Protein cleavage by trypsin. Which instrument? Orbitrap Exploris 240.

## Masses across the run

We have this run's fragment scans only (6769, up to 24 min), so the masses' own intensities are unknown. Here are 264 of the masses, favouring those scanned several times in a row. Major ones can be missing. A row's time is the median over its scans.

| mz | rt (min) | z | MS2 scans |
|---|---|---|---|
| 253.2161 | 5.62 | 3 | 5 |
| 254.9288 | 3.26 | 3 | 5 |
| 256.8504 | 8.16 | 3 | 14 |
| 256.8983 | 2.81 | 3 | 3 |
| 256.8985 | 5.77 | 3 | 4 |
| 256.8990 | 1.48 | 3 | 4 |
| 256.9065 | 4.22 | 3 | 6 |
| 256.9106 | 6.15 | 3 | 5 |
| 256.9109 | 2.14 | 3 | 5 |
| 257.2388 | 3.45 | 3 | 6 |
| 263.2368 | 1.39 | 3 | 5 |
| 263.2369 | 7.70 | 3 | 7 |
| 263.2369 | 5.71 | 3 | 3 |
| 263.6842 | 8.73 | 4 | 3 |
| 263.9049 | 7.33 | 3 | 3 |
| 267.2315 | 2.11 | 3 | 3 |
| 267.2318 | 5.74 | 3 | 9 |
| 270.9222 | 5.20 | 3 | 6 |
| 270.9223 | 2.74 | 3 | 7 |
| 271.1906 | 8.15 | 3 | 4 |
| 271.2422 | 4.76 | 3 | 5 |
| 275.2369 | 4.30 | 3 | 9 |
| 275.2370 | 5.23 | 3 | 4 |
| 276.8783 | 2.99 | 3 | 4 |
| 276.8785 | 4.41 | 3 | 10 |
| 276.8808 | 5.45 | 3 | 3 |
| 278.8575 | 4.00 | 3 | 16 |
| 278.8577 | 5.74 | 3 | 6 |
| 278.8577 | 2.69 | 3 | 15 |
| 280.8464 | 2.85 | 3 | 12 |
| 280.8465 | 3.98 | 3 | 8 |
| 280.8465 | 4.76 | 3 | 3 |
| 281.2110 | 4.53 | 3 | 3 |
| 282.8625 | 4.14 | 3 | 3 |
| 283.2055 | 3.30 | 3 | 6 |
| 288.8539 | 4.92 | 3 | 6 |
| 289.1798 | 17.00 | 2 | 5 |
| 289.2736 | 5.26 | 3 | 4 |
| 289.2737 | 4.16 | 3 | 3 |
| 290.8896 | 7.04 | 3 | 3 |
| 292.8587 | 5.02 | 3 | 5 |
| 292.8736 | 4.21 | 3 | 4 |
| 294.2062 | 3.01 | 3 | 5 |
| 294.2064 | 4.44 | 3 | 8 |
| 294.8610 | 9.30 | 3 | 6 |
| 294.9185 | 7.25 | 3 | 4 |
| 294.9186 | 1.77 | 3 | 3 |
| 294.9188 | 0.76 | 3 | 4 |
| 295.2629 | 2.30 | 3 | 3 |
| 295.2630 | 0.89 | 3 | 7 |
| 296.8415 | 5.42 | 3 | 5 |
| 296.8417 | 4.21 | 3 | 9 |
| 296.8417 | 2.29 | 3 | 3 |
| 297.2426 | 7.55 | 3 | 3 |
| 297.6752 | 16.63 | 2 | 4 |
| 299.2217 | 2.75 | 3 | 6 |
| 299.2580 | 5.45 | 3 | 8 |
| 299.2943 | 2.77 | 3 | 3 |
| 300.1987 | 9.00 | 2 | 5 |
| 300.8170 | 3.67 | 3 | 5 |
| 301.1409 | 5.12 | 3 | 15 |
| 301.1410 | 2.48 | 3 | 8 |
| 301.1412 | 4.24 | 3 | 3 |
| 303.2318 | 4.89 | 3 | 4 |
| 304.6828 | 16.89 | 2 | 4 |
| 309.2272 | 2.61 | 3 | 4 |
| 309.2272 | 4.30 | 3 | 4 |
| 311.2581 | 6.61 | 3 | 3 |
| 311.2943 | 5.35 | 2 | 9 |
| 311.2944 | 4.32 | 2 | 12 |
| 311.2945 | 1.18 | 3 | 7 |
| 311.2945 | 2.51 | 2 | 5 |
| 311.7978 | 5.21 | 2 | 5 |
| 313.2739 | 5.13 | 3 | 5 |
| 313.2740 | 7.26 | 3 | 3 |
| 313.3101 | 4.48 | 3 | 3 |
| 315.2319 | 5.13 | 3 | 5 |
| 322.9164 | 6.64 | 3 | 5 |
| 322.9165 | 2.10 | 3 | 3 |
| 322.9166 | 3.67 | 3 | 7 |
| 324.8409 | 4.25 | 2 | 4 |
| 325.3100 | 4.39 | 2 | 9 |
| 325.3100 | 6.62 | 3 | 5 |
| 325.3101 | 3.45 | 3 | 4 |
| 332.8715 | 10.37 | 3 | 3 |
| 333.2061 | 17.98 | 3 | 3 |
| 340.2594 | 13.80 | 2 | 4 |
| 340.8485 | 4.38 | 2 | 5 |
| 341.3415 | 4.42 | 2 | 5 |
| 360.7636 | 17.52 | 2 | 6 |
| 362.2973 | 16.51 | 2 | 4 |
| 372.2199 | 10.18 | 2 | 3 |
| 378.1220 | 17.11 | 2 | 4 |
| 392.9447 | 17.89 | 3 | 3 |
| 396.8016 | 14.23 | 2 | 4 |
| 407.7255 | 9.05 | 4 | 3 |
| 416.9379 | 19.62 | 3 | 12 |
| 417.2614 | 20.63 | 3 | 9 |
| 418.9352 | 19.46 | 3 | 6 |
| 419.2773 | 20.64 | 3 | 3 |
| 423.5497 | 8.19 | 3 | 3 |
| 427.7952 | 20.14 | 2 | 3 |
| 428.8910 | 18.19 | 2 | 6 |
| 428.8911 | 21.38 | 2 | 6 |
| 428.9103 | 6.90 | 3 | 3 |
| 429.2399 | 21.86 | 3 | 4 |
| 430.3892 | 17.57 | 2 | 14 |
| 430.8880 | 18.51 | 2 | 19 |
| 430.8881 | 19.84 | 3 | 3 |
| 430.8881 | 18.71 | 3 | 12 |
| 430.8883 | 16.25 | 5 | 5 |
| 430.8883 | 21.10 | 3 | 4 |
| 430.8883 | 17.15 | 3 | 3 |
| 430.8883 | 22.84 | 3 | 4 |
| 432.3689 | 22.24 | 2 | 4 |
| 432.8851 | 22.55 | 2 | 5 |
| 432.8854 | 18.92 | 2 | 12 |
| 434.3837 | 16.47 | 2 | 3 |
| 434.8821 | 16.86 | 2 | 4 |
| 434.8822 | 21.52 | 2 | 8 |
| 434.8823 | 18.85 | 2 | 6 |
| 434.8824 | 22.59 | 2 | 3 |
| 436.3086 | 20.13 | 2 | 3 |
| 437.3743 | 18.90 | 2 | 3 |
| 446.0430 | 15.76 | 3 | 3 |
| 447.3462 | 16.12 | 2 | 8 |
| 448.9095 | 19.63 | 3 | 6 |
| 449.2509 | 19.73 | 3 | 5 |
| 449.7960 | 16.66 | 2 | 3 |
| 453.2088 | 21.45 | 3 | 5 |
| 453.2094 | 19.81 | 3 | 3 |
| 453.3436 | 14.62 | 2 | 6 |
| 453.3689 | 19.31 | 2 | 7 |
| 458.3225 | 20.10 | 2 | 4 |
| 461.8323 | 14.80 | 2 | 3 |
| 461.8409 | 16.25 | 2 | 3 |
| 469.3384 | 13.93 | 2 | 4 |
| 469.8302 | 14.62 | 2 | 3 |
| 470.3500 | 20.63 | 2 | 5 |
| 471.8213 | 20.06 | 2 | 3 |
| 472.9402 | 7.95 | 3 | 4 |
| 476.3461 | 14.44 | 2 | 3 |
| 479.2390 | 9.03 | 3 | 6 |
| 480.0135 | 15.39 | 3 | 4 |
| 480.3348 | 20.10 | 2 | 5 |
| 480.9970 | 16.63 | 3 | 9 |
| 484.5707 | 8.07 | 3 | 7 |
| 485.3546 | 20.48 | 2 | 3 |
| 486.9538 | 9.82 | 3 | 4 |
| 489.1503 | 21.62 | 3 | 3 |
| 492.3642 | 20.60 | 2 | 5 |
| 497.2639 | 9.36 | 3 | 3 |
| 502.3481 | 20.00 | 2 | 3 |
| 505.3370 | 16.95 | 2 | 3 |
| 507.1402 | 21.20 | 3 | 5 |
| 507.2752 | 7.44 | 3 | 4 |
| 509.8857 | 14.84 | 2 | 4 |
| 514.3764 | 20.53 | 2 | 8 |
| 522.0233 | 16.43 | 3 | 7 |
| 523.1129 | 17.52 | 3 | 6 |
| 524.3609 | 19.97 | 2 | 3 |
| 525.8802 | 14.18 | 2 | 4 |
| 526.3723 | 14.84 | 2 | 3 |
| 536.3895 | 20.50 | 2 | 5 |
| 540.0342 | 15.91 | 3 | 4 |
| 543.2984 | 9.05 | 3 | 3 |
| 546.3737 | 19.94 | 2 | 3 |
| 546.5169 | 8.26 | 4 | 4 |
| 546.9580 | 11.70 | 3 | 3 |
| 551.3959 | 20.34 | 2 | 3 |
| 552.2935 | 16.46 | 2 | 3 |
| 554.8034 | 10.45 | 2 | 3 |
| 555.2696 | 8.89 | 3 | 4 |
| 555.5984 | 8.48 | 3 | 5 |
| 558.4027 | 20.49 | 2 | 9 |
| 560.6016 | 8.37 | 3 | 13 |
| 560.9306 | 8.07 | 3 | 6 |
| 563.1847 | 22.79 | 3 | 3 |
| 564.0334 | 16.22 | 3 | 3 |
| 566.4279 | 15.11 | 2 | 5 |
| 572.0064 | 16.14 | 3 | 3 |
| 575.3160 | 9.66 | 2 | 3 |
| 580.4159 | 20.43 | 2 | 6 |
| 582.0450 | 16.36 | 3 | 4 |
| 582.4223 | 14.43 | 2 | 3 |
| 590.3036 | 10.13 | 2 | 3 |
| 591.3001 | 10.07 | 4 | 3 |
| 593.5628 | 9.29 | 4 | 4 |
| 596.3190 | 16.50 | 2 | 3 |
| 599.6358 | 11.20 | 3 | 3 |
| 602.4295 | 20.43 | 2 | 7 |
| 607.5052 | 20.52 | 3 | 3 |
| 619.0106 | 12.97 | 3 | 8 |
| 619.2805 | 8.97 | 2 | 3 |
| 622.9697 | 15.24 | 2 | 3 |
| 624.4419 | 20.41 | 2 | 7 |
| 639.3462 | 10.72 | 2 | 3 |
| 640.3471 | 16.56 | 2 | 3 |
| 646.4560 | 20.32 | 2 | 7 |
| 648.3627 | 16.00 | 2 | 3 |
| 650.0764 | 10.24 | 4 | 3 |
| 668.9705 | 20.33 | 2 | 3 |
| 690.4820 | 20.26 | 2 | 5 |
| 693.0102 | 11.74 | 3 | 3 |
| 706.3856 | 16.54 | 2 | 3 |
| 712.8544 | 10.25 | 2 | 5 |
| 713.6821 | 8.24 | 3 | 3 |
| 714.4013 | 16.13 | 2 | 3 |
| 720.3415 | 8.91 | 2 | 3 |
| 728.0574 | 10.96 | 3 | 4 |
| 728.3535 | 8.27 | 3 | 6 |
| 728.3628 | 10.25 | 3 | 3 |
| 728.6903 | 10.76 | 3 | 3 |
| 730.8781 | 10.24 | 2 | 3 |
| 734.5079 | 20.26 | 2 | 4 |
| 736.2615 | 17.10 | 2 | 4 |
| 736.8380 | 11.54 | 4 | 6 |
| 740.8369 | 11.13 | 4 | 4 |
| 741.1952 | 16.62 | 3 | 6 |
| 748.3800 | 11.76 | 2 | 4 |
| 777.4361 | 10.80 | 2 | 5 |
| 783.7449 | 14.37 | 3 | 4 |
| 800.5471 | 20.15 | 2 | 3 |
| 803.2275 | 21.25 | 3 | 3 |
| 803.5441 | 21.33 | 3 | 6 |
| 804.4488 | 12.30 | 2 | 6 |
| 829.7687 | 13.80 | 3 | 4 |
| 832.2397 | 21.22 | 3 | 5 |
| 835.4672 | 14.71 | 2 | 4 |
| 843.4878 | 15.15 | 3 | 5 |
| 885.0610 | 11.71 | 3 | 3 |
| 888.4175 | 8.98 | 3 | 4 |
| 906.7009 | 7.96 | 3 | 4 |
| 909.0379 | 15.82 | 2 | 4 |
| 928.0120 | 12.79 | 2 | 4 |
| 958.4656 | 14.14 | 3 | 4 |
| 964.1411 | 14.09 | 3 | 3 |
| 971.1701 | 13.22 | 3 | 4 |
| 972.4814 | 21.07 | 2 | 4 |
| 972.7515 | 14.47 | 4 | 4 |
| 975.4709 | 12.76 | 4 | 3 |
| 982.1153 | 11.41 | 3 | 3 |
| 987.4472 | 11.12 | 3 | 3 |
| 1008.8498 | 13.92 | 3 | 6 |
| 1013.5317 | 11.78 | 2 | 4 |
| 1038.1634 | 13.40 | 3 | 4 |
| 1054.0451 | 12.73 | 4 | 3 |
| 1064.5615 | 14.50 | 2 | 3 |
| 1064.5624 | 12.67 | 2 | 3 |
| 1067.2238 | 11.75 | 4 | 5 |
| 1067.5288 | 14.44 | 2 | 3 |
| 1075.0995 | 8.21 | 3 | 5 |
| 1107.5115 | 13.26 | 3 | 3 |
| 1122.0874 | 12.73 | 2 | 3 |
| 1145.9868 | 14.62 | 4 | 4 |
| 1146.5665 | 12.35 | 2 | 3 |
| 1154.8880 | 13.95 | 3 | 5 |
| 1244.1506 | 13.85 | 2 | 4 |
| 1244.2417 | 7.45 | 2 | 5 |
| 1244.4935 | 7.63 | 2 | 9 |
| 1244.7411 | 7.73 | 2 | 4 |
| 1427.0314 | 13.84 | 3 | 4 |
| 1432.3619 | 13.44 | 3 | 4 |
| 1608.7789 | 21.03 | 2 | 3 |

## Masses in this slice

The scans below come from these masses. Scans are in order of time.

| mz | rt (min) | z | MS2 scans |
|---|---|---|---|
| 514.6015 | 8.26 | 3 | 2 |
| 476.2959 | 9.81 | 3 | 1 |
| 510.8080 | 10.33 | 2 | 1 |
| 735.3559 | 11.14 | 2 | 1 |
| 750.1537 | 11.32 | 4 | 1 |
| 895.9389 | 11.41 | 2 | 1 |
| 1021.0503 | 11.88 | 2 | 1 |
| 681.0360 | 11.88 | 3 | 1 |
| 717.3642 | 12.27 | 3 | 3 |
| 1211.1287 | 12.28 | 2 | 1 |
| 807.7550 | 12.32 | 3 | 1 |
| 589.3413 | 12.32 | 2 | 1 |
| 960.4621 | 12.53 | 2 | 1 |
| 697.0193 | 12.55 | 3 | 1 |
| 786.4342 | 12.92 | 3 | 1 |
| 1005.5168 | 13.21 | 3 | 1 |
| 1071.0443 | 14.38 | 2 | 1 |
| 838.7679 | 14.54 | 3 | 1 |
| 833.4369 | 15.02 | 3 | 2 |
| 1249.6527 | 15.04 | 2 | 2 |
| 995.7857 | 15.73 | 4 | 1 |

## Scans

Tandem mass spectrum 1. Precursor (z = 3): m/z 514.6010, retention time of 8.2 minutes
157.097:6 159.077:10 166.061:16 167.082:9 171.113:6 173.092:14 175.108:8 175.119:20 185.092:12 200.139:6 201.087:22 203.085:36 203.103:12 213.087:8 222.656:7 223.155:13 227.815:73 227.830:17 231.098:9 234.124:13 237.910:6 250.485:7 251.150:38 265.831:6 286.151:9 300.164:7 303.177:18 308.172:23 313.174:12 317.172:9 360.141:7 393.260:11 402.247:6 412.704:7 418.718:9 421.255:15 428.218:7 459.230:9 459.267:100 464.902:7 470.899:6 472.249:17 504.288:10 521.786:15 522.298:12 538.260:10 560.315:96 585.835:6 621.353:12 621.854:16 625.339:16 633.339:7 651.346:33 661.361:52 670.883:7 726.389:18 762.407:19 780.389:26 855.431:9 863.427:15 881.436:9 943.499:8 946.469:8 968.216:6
Likeliest peptide: IHGITEETTTGVQR
Est. probability: 99%
Explained peaks:
  175.12 y1
  303.18 y2
  402.25 y3
  459.27 y4
  560.32 y5
  661.36 y6
  762.41 y7
  251.15 b2
  308.17 b3
  421.26 b4
  522.30 b5
  651.35 b6
  780.39 b7
  881.44 b8
  286.15 y2-17
  504.29 b5-18
  633.34 b6-18
  317.17 b6-18(2+)
  863.43 b8-18
  223.16 a2
  393.26 a4
  157.10 int(GV)
  159.08 int(TG)
  171.11 int(GI)
  175.11 int(TT-28)
  185.09 int(TT-18)
  203.10 int(TT)
  213.09 int(TE-18)
  231.10 int(TE)
  360.14 int(TEE)

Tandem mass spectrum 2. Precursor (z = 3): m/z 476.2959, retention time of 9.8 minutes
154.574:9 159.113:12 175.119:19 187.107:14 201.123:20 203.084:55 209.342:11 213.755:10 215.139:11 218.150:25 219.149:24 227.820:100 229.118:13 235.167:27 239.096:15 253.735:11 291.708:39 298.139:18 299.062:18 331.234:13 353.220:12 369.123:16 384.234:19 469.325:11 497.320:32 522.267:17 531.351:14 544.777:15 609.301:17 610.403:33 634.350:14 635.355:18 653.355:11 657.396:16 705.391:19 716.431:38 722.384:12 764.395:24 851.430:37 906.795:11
Likeliest peptide: INRLITGGATVLAK
Est. probability: 99%
Explained peaks:
  218.15 y2
  331.23 y3
  531.35 y5
  716.43 y8
  657.40 y13(2+)
  384.23 b3
  497.32 b4
  610.40 b5
  201.12 y2-17
  469.33 a4

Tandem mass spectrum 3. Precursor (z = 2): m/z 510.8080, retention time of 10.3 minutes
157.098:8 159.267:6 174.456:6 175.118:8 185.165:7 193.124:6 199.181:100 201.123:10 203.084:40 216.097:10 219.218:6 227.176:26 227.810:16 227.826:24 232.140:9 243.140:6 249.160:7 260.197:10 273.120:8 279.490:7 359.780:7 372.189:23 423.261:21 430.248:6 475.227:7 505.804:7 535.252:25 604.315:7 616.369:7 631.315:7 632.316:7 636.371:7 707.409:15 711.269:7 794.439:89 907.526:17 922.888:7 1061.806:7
Likeliest peptide: LLSANVYIK
Est. probability: 99%
Explained peaks:
  260.20 y2
  423.26 y3
  636.37 y5
  707.41 y6
  794.44 y7
  907.53 y8
  227.18 b2
  199.18 a2
  201.12 int(LS)
  273.12 int(SAN)
  372.19 int(SANV)

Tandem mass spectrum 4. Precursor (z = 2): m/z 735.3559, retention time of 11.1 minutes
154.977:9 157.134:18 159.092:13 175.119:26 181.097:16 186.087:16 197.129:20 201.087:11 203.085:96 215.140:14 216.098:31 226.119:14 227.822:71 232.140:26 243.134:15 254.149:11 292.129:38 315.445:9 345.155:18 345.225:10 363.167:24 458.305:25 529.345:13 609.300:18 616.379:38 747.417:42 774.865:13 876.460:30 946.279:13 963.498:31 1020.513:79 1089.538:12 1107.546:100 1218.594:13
Likeliest peptide: FSQSGSEMSALLGR
Est. probability: 99%
Explained peaks:
  175.12 y1
  232.14 y2
  345.23 y3
  458.31 y4
  529.35 y5
  616.38 y6
  747.42 y7
  876.46 y8
  963.50 y9
  1020.51 y10
  1107.55 y11
  363.17 b3
  1089.54 y11-18
  609.30 y12-18(2+)
  345.16 b3-18
  216.10 int(SQ)

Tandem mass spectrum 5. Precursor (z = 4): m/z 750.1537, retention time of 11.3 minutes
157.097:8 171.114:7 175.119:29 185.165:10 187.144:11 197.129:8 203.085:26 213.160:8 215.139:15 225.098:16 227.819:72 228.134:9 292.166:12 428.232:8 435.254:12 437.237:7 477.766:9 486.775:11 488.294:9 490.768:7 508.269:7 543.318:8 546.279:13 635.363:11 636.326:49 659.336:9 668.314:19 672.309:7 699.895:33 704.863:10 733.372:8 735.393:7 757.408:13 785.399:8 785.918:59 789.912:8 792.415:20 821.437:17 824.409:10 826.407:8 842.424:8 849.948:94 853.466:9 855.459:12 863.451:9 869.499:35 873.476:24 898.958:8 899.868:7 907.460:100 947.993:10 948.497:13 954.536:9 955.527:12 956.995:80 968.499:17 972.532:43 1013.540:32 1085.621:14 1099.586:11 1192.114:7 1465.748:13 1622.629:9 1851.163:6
Likeliest peptide: ITVSKENTVIVDGAGDANQIAERVTQIR
Est. probability: 90%
Explained peaks:
  175.12 y1
  699.90 y12(2+)
  757.41 y13(2+)
  785.92 y14(2+)
  821.44 y15(2+)
  849.95 y16(2+)
  907.46 y17(2+)
  215.14 b2
  873.48 b8
  437.24 b8(2+)
  972.53 b9
  486.78 b9(2+)
  1085.62 b10
  543.32 b10(2+)
  197.13 b2-18
  855.46 b8-18
  428.23 b8-18(2+)
  477.77 b9-18(2+)
  187.14 a2
  185.17 int(VI-28)
  213.16 int(VI)

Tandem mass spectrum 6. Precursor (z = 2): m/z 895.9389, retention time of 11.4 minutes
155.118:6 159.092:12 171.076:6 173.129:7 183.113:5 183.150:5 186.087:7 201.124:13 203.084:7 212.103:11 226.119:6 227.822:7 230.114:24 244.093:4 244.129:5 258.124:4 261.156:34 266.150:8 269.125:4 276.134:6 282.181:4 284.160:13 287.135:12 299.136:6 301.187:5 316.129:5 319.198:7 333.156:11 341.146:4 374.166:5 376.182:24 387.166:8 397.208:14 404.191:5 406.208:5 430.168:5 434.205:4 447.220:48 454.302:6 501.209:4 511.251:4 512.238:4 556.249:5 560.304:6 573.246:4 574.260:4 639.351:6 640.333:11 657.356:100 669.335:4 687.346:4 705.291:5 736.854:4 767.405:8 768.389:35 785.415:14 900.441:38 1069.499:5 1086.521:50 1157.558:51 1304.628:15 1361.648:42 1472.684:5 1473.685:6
Likeliest peptide: LSTQGFAWDQPIADNK
Est. probability: 99%
Explained peaks:
  261.16 y2
  376.18 y3
  447.22 y4
  560.30 y5
  657.36 y6
  785.42 y7
  900.44 y8
  1086.52 y9
  1157.56 y10
  1304.63 y11
  1361.65 y12
  201.12 b2
  244.13 y2-17
  639.35 y6-18
  640.33 y6-17
  767.41 y7-18
  768.39 y7-17
  1069.50 y9-17
  1472.68 y13-17
  183.11 b2-18
  284.16 b3-18
  687.35 b7-18
  173.13 a2
  186.09 int(QG)
  212.10 int(TQ-18)
  226.12 int(QP)
  230.11 int(TQ)
  244.09 int(DQ)
  258.12 int(AW)
  269.13 int(TQG-18)
  276.13 int(GFA)
  282.18 int(PIA)
  287.14 int(TQG)
  333.16 int(QGF)
  341.15 int(DQP)
  374.17 int(STQG)
  397.21 int(PIAD)
  404.19 int(QGFA)
  434.21 int(TQGF)
  501.21 int(AWDQ)
  511.25 int(PIADN)
  159.09 imm. W
  1473.69 y13-17 13C

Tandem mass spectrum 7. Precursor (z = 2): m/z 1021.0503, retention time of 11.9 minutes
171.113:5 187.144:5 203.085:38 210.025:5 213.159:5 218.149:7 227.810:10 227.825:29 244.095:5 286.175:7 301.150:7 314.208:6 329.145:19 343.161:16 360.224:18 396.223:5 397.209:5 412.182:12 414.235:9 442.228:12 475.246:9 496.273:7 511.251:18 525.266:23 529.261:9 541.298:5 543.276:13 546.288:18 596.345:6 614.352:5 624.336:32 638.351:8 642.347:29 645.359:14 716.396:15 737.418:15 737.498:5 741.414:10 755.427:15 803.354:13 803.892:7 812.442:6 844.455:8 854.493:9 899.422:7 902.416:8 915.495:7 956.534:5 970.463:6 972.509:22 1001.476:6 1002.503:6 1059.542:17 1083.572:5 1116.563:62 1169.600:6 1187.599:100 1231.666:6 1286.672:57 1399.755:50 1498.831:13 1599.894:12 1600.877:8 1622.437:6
Likeliest peptide: IGGDVTVLVAGSGAQAVADAAAK
Est. probability: 99%
Explained peaks:
  218.15 y2
  360.22 y4
  475.25 y5
  546.29 y6
  645.36 y7
  716.40 y8
  844.46 y9
  915.50 y10
  972.51 y11
  1059.54 y12
  1116.56 y13
  1187.60 y14
  1286.67 y15
  1399.76 y16
  1498.83 y17
  1599.89 y18
  171.11 b2
  343.16 b4
  442.23 b5
  543.28 b6
  642.35 b7
  755.43 b8
  854.49 b9
  529.26 y6-17
  1169.60 y14-18
  741.41 y17-17(2+)
  525.27 b6-18
  624.34 b7-18
  737.42 b8-18
  414.24 a5
  614.35 a7
  213.16 int(VL)
  314.21 int(TVL)
  329.15 int(GGDV)

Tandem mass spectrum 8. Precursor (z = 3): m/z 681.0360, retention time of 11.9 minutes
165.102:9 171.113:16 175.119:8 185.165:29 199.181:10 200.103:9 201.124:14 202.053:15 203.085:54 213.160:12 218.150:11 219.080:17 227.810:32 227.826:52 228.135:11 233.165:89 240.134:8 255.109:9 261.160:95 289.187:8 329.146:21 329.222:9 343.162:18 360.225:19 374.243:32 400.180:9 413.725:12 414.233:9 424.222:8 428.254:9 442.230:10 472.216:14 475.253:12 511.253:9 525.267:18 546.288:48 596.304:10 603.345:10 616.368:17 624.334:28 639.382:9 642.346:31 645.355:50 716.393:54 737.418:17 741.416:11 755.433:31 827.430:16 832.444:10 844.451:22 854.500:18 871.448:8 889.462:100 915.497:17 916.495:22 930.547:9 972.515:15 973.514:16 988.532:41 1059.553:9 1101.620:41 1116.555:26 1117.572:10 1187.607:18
The same neutral mass as scan 7, at another charge and at about the same time. The peaks in common include scan 7's y7, y8, y9, y10, y11, y12, y13 and y14.
Likeliest peptide: IGGDVTVLVAGSGAQAVADAAAK
Est. probability: 99%
Explained peaks:
  218.15 y2
  289.19 y3
  360.23 y4
  475.25 y5
  546.29 y6
  645.36 y7
  716.39 y8
  844.45 y9
  915.50 y10
  972.52 y11
  1059.55 y12
  1116.56 y13
  1187.61 y14
  171.11 b2
  228.14 b3
  343.16 b4
  442.23 b5
  642.35 b7
  755.43 b8
  854.50 b9
  201.12 y2-17
  827.43 y9-17
  413.73 y9-18(2+)
  424.22 b5-18
  525.27 b6-18
  624.33 b7-18
  737.42 b8-18
  414.23 a5
  329.15 int(GGDV)
  973.51 y11 13C

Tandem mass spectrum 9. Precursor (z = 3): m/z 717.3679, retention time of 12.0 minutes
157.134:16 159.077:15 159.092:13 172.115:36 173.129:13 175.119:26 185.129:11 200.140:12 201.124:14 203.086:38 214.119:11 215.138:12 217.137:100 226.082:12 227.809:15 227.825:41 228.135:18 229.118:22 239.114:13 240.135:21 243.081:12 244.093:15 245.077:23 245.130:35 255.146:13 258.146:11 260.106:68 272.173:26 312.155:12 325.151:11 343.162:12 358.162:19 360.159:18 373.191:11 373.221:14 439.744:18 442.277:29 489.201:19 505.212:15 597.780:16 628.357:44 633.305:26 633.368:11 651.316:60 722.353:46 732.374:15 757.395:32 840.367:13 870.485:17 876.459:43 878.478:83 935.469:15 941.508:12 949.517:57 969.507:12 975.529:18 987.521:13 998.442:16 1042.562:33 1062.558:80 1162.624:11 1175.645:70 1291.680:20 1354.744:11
Likeliest peptide: MLDEIGTVENVAPFMEKVK
Est. probability: 90%
Explained peaks:
  878.48 y7
  439.74 y7(2+)
  949.52 y8
  1162.62 y10
  1291.68 y11
  245.13 b2
  360.16 b3
  489.20 b4
  217.14 a2
  240.14 int(GTV-18)
  258.15 int(GTV)
  325.15 int(VEN-18)
  343.16 int(VEN)
  358.16 int(LDE)
  505.21 int(PFME)
  633.31 int(PFMEK)
  732.37 int(PFMEKV)

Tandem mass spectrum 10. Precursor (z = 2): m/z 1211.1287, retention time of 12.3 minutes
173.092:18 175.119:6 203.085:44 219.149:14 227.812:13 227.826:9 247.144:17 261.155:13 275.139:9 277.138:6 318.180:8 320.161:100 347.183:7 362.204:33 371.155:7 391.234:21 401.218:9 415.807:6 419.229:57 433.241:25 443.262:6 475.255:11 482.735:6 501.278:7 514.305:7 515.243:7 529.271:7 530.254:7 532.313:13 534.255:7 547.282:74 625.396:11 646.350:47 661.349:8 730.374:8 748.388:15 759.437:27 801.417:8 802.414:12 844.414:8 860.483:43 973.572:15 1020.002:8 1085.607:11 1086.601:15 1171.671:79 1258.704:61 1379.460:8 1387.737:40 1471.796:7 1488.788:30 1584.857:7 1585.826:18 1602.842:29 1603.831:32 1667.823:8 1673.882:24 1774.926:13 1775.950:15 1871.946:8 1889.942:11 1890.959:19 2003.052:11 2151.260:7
Likeliest peptide: TAFVLDTANTESPTLTLVNATGGK
Est. probability: 99%
Explained peaks:
  261.16 y3
  362.20 y4
  433.24 y5
  547.28 y6
  646.35 y7
  759.44 y8
  860.48 y9
  973.57 y10
  1171.67 y12
  1258.70 y13
  1387.74 y14
  1488.79 y15
  1602.84 y16
  1673.88 y17
  1774.93 y18
  1889.94 y19
  2003.05 y20
  173.09 b2
  320.16 b3
  419.23 b4
  532.31 b5
  748.39 b7
  529.27 y6-18
  530.25 y6-17
  1585.83 y16-17
  1871.95 y19-18
  401.22 b4-18
  514.31 b5-18
  730.37 b7-18
  801.42 b8-18
  391.23 a4
  219.15 int(FV-28)
  247.14 int(FV)
  318.18 int(AFV)
  475.26 int(FVLD)
  625.40 int(PTLTLV)
  1890.96 y19 13C

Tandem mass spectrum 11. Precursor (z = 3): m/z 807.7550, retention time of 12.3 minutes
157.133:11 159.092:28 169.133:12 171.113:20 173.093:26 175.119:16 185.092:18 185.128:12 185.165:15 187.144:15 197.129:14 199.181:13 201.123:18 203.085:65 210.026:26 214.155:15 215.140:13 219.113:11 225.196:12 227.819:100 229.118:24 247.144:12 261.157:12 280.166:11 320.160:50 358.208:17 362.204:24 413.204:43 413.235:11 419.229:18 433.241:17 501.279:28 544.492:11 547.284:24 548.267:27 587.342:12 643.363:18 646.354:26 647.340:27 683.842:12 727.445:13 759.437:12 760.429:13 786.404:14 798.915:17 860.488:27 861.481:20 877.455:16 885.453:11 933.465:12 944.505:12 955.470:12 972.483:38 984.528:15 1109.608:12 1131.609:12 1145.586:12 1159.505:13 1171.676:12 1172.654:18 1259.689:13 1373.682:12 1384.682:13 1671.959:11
Same neutral mass as scan 10, at another charge and at about the same time. The peaks in common include scan 10's y3, y4, y5, y6, y7, y8, y9 and y12.
Likeliest peptide: TAFVLDTANTESPTLTLVNATGGK
Est. probability: 99%
Explained peaks:
  261.16 y3
  362.20 y4
  433.24 y5
  547.28 y6
  646.35 y7
  759.44 y8
  860.49 y9
  1171.68 y12
  173.09 b2
  320.16 b3
  419.23 b4
  647.34 b6
  933.47 b9

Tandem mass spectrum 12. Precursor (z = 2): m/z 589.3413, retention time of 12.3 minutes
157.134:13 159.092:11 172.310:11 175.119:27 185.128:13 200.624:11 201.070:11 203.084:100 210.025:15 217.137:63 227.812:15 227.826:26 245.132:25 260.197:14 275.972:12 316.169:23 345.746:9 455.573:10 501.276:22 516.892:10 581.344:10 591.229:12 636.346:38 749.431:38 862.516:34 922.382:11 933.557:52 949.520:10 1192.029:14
Likeliest peptide: MIALIGQLYR
Est. probability: 99%
Explained peaks:
  175.12 y1
  636.35 y5
  749.43 y6
  862.52 y7
  933.56 y8
  245.13 b2
  316.17 b3
  581.34 b6-18
  217.14 a2
  157.13 int(IA-28)
  185.13 int(IA)

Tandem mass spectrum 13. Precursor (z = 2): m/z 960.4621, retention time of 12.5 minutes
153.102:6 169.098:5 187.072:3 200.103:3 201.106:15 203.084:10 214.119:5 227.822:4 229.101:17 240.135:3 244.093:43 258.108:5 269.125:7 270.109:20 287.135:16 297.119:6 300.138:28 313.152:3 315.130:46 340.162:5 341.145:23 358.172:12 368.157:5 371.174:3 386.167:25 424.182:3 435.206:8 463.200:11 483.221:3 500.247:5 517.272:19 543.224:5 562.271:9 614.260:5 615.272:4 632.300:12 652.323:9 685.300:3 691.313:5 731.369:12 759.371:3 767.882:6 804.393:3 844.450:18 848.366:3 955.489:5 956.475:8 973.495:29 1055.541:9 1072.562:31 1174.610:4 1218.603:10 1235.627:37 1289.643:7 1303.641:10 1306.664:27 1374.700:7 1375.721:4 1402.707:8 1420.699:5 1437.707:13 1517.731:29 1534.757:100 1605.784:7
Likeliest peptide: AGDAAPMAYVELVDREVN
Est. probability: 99%
Explained peaks:
  517.27 y4
  632.30 y5
  731.37 y6
  844.45 y7
  973.50 y8
  1072.56 y9
  1235.63 y10
  1306.66 y11
  1437.71 y12
  1534.76 y13
  767.88 y13(2+)
  1605.78 y14
  244.09 b3
  315.13 b4
  386.17 b5
  483.22 b6
  614.26 b7
  685.30 b8
  848.37 b9
  214.12 y2-18
  500.25 y4-17
  615.27 y5-17
  955.49 y8-18
  956.48 y8-17
  1055.54 y9-17
  1218.60 y10-17
  1289.64 y11-17
  1517.73 y13-17
  759.37 y13-17(2+)
  297.12 b4-18
  368.16 b5-18
  287.14 a4
  358.17 a5
  169.10 int(AP)
  187.07 int(DA)
  201.11 int(PM-28)
  203.08 int(MA)
  229.10 int(PM)
  240.14 int(AAP)
  258.11 int(DAA)
  300.14 int(APM)
  371.17 int(AAPM)
  463.20 int(PMAY)
  562.27 int(PMAYV)
  691.31 int(PMAYVE)

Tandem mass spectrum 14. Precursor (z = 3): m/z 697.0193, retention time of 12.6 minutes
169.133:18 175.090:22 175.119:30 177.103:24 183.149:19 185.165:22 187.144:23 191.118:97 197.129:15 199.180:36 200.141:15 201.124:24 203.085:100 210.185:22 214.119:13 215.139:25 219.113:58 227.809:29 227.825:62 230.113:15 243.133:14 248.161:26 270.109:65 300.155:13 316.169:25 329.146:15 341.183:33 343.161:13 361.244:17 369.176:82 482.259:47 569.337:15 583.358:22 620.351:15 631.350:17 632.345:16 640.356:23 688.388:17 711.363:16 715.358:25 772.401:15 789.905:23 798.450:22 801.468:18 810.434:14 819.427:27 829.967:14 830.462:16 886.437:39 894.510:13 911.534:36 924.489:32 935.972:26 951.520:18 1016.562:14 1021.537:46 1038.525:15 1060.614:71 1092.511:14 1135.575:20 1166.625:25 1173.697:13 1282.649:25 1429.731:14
Likeliest peptide: AFVNDLFFNPERYDLTK
Est. probability: 99%
Explained peaks:
  248.16 y2
  361.24 y3
  924.49 y7
  1021.54 y8
  1135.58 y9
  1282.65 y10
  1429.73 y11
  715.36 y11(2+)
  886.44 y14(2+)
  935.97 y15(2+)
  219.11 b2
  191.12 a2
  329.15 int(VND)
  343.16 int(NDL)

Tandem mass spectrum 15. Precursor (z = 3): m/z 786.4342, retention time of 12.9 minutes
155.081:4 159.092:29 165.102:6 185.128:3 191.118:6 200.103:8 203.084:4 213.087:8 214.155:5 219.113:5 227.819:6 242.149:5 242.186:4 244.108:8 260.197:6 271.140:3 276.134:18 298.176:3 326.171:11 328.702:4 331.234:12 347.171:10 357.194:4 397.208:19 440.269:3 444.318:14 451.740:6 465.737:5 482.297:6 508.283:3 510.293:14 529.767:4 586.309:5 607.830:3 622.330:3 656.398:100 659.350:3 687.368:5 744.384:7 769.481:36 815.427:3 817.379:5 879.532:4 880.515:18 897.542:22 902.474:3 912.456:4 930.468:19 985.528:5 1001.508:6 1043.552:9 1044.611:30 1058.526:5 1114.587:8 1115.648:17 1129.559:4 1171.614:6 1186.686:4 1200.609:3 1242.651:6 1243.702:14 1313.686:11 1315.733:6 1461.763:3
Likeliest peptide: IKETSGAGWLAGAAFQIPDIALK
Est. probability: 99%
Explained peaks:
  260.20 y2
  331.23 y3
  444.32 y4
  656.40 y6
  328.70 y6(2+)
  769.48 y7
  897.54 y8
  1044.61 y9
  1115.65 y10
  1186.69 y11
  1243.70 y12
  242.19 b2
  687.37 b7
  744.38 b8
  930.47 b9
  465.74 b9(2+)
  1043.55 b10
  1114.59 b11
  1171.61 b12
  586.31 b12(2+)
  1242.65 b13
  1313.69 b14
  879.53 y8-18
  880.52 y8-17
  440.27 y8-18(2+)
  985.53 y20-17(2+)
  912.46 b9-18
  902.47 a9
  185.13 int(LA)
  191.12 int(AF-28)
  200.10 int(AGA)
  213.09 int(PD)
  214.16 int(QI-28)
  219.11 int(AF)
  242.15 int(QI)
  244.11 int(GW)
  271.14 int(AGAA)
  276.13 int(FQ)
  326.17 int(IPD)
  347.17 int(AFQ)
  357.19 int(GWL)
  397.21 int(PDIA)
  510.29 int(PDIAL)
  159.09 imm. W

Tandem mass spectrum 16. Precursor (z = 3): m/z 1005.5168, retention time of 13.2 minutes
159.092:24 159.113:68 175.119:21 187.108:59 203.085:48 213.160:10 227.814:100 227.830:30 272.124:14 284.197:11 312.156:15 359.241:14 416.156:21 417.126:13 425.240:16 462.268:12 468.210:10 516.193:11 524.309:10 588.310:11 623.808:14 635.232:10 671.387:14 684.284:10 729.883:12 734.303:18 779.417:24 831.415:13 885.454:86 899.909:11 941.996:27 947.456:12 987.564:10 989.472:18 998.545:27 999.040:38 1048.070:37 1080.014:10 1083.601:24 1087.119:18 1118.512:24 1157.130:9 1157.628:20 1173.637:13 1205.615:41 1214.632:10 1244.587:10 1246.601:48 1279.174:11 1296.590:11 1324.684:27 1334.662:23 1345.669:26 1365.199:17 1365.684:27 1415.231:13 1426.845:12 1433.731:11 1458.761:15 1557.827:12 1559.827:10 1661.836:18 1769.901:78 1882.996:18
Likeliest peptide: SVVGDEDFAVLLPDVLVKENSAENDLAR
Est. probability: 99%
Explained peaks:
  175.12 y1
  359.24 y3
  588.31 y5
  989.47 y9
  1118.51 y10
  1246.60 y11
  623.81 y11(2+)
  1345.67 y12
  1458.76 y13
  729.88 y13(2+)
  1557.83 y14
  779.42 y14(2+)
  1769.90 y16
  885.45 y16(2+)
  1883.00 y17
  942.00 y17(2+)
  998.55 y18(2+)
  1048.07 y19(2+)
  1083.60 y20(2+)
  1157.13 y21(2+)
  1214.63 y22(2+)
  1279.17 y23(2+)
  1365.20 y25(2+)
  187.11 b2
  684.28 b7-18
  1324.68 b13-18
  1205.62 b23-17(2+)
  159.11 a2
  213.16 int(VL)
  272.12 int(VGD)
  284.20 int(AVL)
  312.16 int(PDV)
  417.13 int(GDED)
  425.24 int(LPDV)
  524.31 int(PDVLV)
  999.04 y18(2+) 13C
  1157.63 y21(2+) 13C

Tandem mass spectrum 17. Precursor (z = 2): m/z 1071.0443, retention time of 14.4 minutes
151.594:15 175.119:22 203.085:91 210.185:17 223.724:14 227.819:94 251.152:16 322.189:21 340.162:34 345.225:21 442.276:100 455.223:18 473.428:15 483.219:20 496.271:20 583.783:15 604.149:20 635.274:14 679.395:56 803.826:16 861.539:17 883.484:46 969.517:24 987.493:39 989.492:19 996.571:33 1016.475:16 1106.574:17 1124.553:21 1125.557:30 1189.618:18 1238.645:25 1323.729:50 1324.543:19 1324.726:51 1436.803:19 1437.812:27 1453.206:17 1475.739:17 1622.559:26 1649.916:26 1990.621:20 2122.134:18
Likeliest peptide: SDYPNQINNVLGFPFIFR
Est. probability: 90%
Explained peaks:
  175.12 y1
  322.19 y2
  679.40 y5
  883.48 y7
  996.57 y8
  1323.73 y11
  1436.80 y12
  340.16 int(PNQ)
  1324.73 y11 13C
  1437.81 y12 13C

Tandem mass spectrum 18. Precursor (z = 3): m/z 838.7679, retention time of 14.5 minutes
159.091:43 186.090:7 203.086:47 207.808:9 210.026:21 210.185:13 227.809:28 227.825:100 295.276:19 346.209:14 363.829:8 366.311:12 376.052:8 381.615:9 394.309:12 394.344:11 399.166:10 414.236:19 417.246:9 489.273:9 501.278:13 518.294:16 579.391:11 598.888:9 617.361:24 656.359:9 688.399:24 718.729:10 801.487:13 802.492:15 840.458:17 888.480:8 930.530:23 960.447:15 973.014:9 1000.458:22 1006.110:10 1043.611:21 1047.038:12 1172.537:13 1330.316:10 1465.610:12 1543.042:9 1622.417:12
Likeliest peptide: ATIQADM[Oxidation]VNPDWLIEIAVTAAQK
Est. probability: 99%
Explained peaks:
  346.21 y3
  417.25 y4
  518.29 y5
  617.36 y6
  688.40 y7
  801.49 y8
  930.53 y9
  1043.61 y10
  414.24 b4
  960.45 b9
  1172.54 b11
  399.17 int(PDW)
  159.09 imm. W

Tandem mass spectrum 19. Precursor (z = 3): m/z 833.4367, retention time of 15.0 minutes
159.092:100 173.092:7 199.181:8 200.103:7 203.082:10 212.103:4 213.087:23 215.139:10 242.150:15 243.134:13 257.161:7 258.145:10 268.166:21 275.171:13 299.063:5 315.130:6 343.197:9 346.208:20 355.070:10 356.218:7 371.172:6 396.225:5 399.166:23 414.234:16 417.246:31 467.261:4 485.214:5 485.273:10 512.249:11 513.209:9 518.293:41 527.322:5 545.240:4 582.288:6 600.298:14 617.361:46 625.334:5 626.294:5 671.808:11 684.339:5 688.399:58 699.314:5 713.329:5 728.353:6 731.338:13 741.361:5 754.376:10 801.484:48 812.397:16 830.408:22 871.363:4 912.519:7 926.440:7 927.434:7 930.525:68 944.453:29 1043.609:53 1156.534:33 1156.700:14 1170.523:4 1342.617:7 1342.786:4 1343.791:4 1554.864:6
Relative to scan 18, the neutral mass is about 15.99 Da lighter. Recurring here: that scan's y3, y4, y5, y6, y7, y8, y9 and y10. Shifted by that mass: scan 18's b9 to 944.45, b11 to 1156.53.
Likeliest peptide: ATIQADMVNPDWLIEIAVTAAQK
Est. probability: 99%
Explained peaks:
  275.17 y2
  346.21 y3
  417.25 y4
  518.29 y5
  617.36 y6
  688.40 y7
  801.48 y8
  930.53 y9
  1043.61 y10
  1156.70 y11
  1554.86 y14
  173.09 b2
  414.23 b4
  485.27 b5
  600.30 b6
  731.34 b7
  830.41 b8
  944.45 b9
  1156.53 b11
  1342.62 b12
  257.16 y2-18
  258.15 y2-17
  912.52 y9-18
  268.17 b3-18
  396.23 b4-18
  467.26 b5-18
  582.29 b6-18
  713.33 b7-18
  812.40 b8-18
  926.44 b9-18
  200.10 int(QA)
  212.10 int(NP)
  213.09 int(PD)
  215.14 int(TI)
  242.15 int(IQ)
  243.13 int(IE)
  315.13 int(QAD)
  343.20 int(TIQ)
  356.22 int(LIE)
  399.17 int(PDW)
  512.25 int(PDWL)
  513.21 int(NPDW)
  625.33 int(PDWLI)
  754.38 int(PDWLIE)
  159.09 imm. W

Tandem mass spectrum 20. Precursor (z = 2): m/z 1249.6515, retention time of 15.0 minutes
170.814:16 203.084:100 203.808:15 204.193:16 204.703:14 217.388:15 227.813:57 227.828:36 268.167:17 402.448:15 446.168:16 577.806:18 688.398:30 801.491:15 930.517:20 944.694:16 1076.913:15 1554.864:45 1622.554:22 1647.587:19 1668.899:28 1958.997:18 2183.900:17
Same neutral mass as scan 19, in a different charge state and at about the same time. Recurring here: scan 19's y7, y8, y9 and y14.
Likeliest peptide: ATIQADMVNPDWLIEIAVTAAQK
Est. probability: 60%
Explained peaks:
  688.40 y7
  801.49 y8
  930.52 y9
  1554.86 y14
  1668.90 y15
  268.17 b3-18
  446.17 int(QADM)

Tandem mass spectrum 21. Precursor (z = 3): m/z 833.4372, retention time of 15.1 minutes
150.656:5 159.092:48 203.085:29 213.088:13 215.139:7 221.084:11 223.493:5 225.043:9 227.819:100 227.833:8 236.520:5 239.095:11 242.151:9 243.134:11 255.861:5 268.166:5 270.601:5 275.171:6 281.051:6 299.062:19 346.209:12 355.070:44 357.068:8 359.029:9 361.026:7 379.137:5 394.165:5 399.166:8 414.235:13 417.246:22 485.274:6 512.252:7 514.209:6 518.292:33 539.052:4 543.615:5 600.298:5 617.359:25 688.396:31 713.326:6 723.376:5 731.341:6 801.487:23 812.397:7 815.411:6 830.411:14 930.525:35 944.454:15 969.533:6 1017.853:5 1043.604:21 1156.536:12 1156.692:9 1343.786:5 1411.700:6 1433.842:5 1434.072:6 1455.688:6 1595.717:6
The same precursor as scan 19 and at about the same time. Recurring here: that scan's y4, y5, y6, y7, y8, y9, y10 and y11.
Likeliest peptide: ATIQADMVNPDWLIEIAVTAAQK
Est. probability: 99%
Explained peaks:
  275.17 y2
  346.21 y3
  417.25 y4
  518.29 y5
  617.36 y6
  688.40 y7
  801.49 y8
  930.53 y9
  1043.60 y10
  1156.69 y11
  414.24 b4
  485.27 b5
  600.30 b6
  731.34 b7
  830.41 b8
  944.45 b9
  1156.54 b11
  1455.69 b13
  268.17 b3-18
  713.33 b7-18
  812.40 b8-18
  213.09 int(PD)
  215.14 int(TI)
  242.15 int(IQ)
  243.13 int(IE)
  399.17 int(PDW)
  512.25 int(PDWL)
  159.09 imm. W

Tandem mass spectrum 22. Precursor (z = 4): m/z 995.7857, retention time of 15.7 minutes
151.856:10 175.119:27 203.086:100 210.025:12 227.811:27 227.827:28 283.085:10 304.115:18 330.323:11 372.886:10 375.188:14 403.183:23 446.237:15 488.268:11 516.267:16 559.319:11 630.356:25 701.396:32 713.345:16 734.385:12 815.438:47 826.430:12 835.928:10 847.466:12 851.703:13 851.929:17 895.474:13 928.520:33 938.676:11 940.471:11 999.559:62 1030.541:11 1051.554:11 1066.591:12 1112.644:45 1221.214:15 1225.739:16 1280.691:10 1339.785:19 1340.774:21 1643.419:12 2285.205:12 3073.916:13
Likeliest peptide: TSDVITQSEEIKNVTGIIGDIADQINLLALNAAIEAAR
Est. probability: 90%
Explained peaks:
  175.12 y1
  446.24 y4
  559.32 y5
  630.36 y6
  701.40 y7
  815.44 y8
  928.52 y9
  999.56 y10
  1112.64 y11
  1225.74 y12
  1339.79 y13
  304.12 b3
  403.18 b4
  516.27 b5
  851.93 b16(2+)
  2285.21 b22
  375.19 a4

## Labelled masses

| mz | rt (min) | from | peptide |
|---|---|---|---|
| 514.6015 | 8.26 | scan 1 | IHGITEETTTGVQR |
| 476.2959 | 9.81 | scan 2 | INRLITGGATVLAK |
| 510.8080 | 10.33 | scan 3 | LLSANVYIK |
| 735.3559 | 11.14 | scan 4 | FSQSGSEMSALLGR |
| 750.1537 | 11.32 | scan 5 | ITVSKENTVIVDGAGDANQIAERVTQIR |
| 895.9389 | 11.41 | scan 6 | LSTQGFAWDQPIADNK |
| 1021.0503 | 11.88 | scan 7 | IGGDVTVLVAGSGAQAVADAAAK |
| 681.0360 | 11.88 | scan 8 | IGGDVTVLVAGSGAQAVADAAAK |
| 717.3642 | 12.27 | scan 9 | MLDEIGTVENVAPFMEKVK |
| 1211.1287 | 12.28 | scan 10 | TAFVLDTANTESPTLTLVNATGGK |
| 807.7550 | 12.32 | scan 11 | TAFVLDTANTESPTLTLVNATGGK |
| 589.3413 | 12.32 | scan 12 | MIALIGQLYR |
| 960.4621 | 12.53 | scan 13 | AGDAAPMAYVELVDREVN |
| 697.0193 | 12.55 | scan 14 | AFVNDLFFNPERYDLTK |
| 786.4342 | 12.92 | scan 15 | IKETSGAGWLAGAAFQIPDIALK |
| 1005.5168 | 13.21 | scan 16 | SVVGDEDFAVLLPDVLVKENSAENDLAR |
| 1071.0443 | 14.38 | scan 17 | SDYPNQINNVLGFPFIFR |
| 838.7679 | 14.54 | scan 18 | ATIQADM[Oxidation]VNPDWLIEIAVTAAQK |
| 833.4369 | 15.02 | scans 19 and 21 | ATIQADMVNPDWLIEIAVTAAQK |
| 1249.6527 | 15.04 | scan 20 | ATIQADMVNPDWLIEIAVTAAQK (uncertain) |
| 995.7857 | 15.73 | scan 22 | TSDVITQSEEIKNVTGIIGDIADQINLLALNAAIEAAR |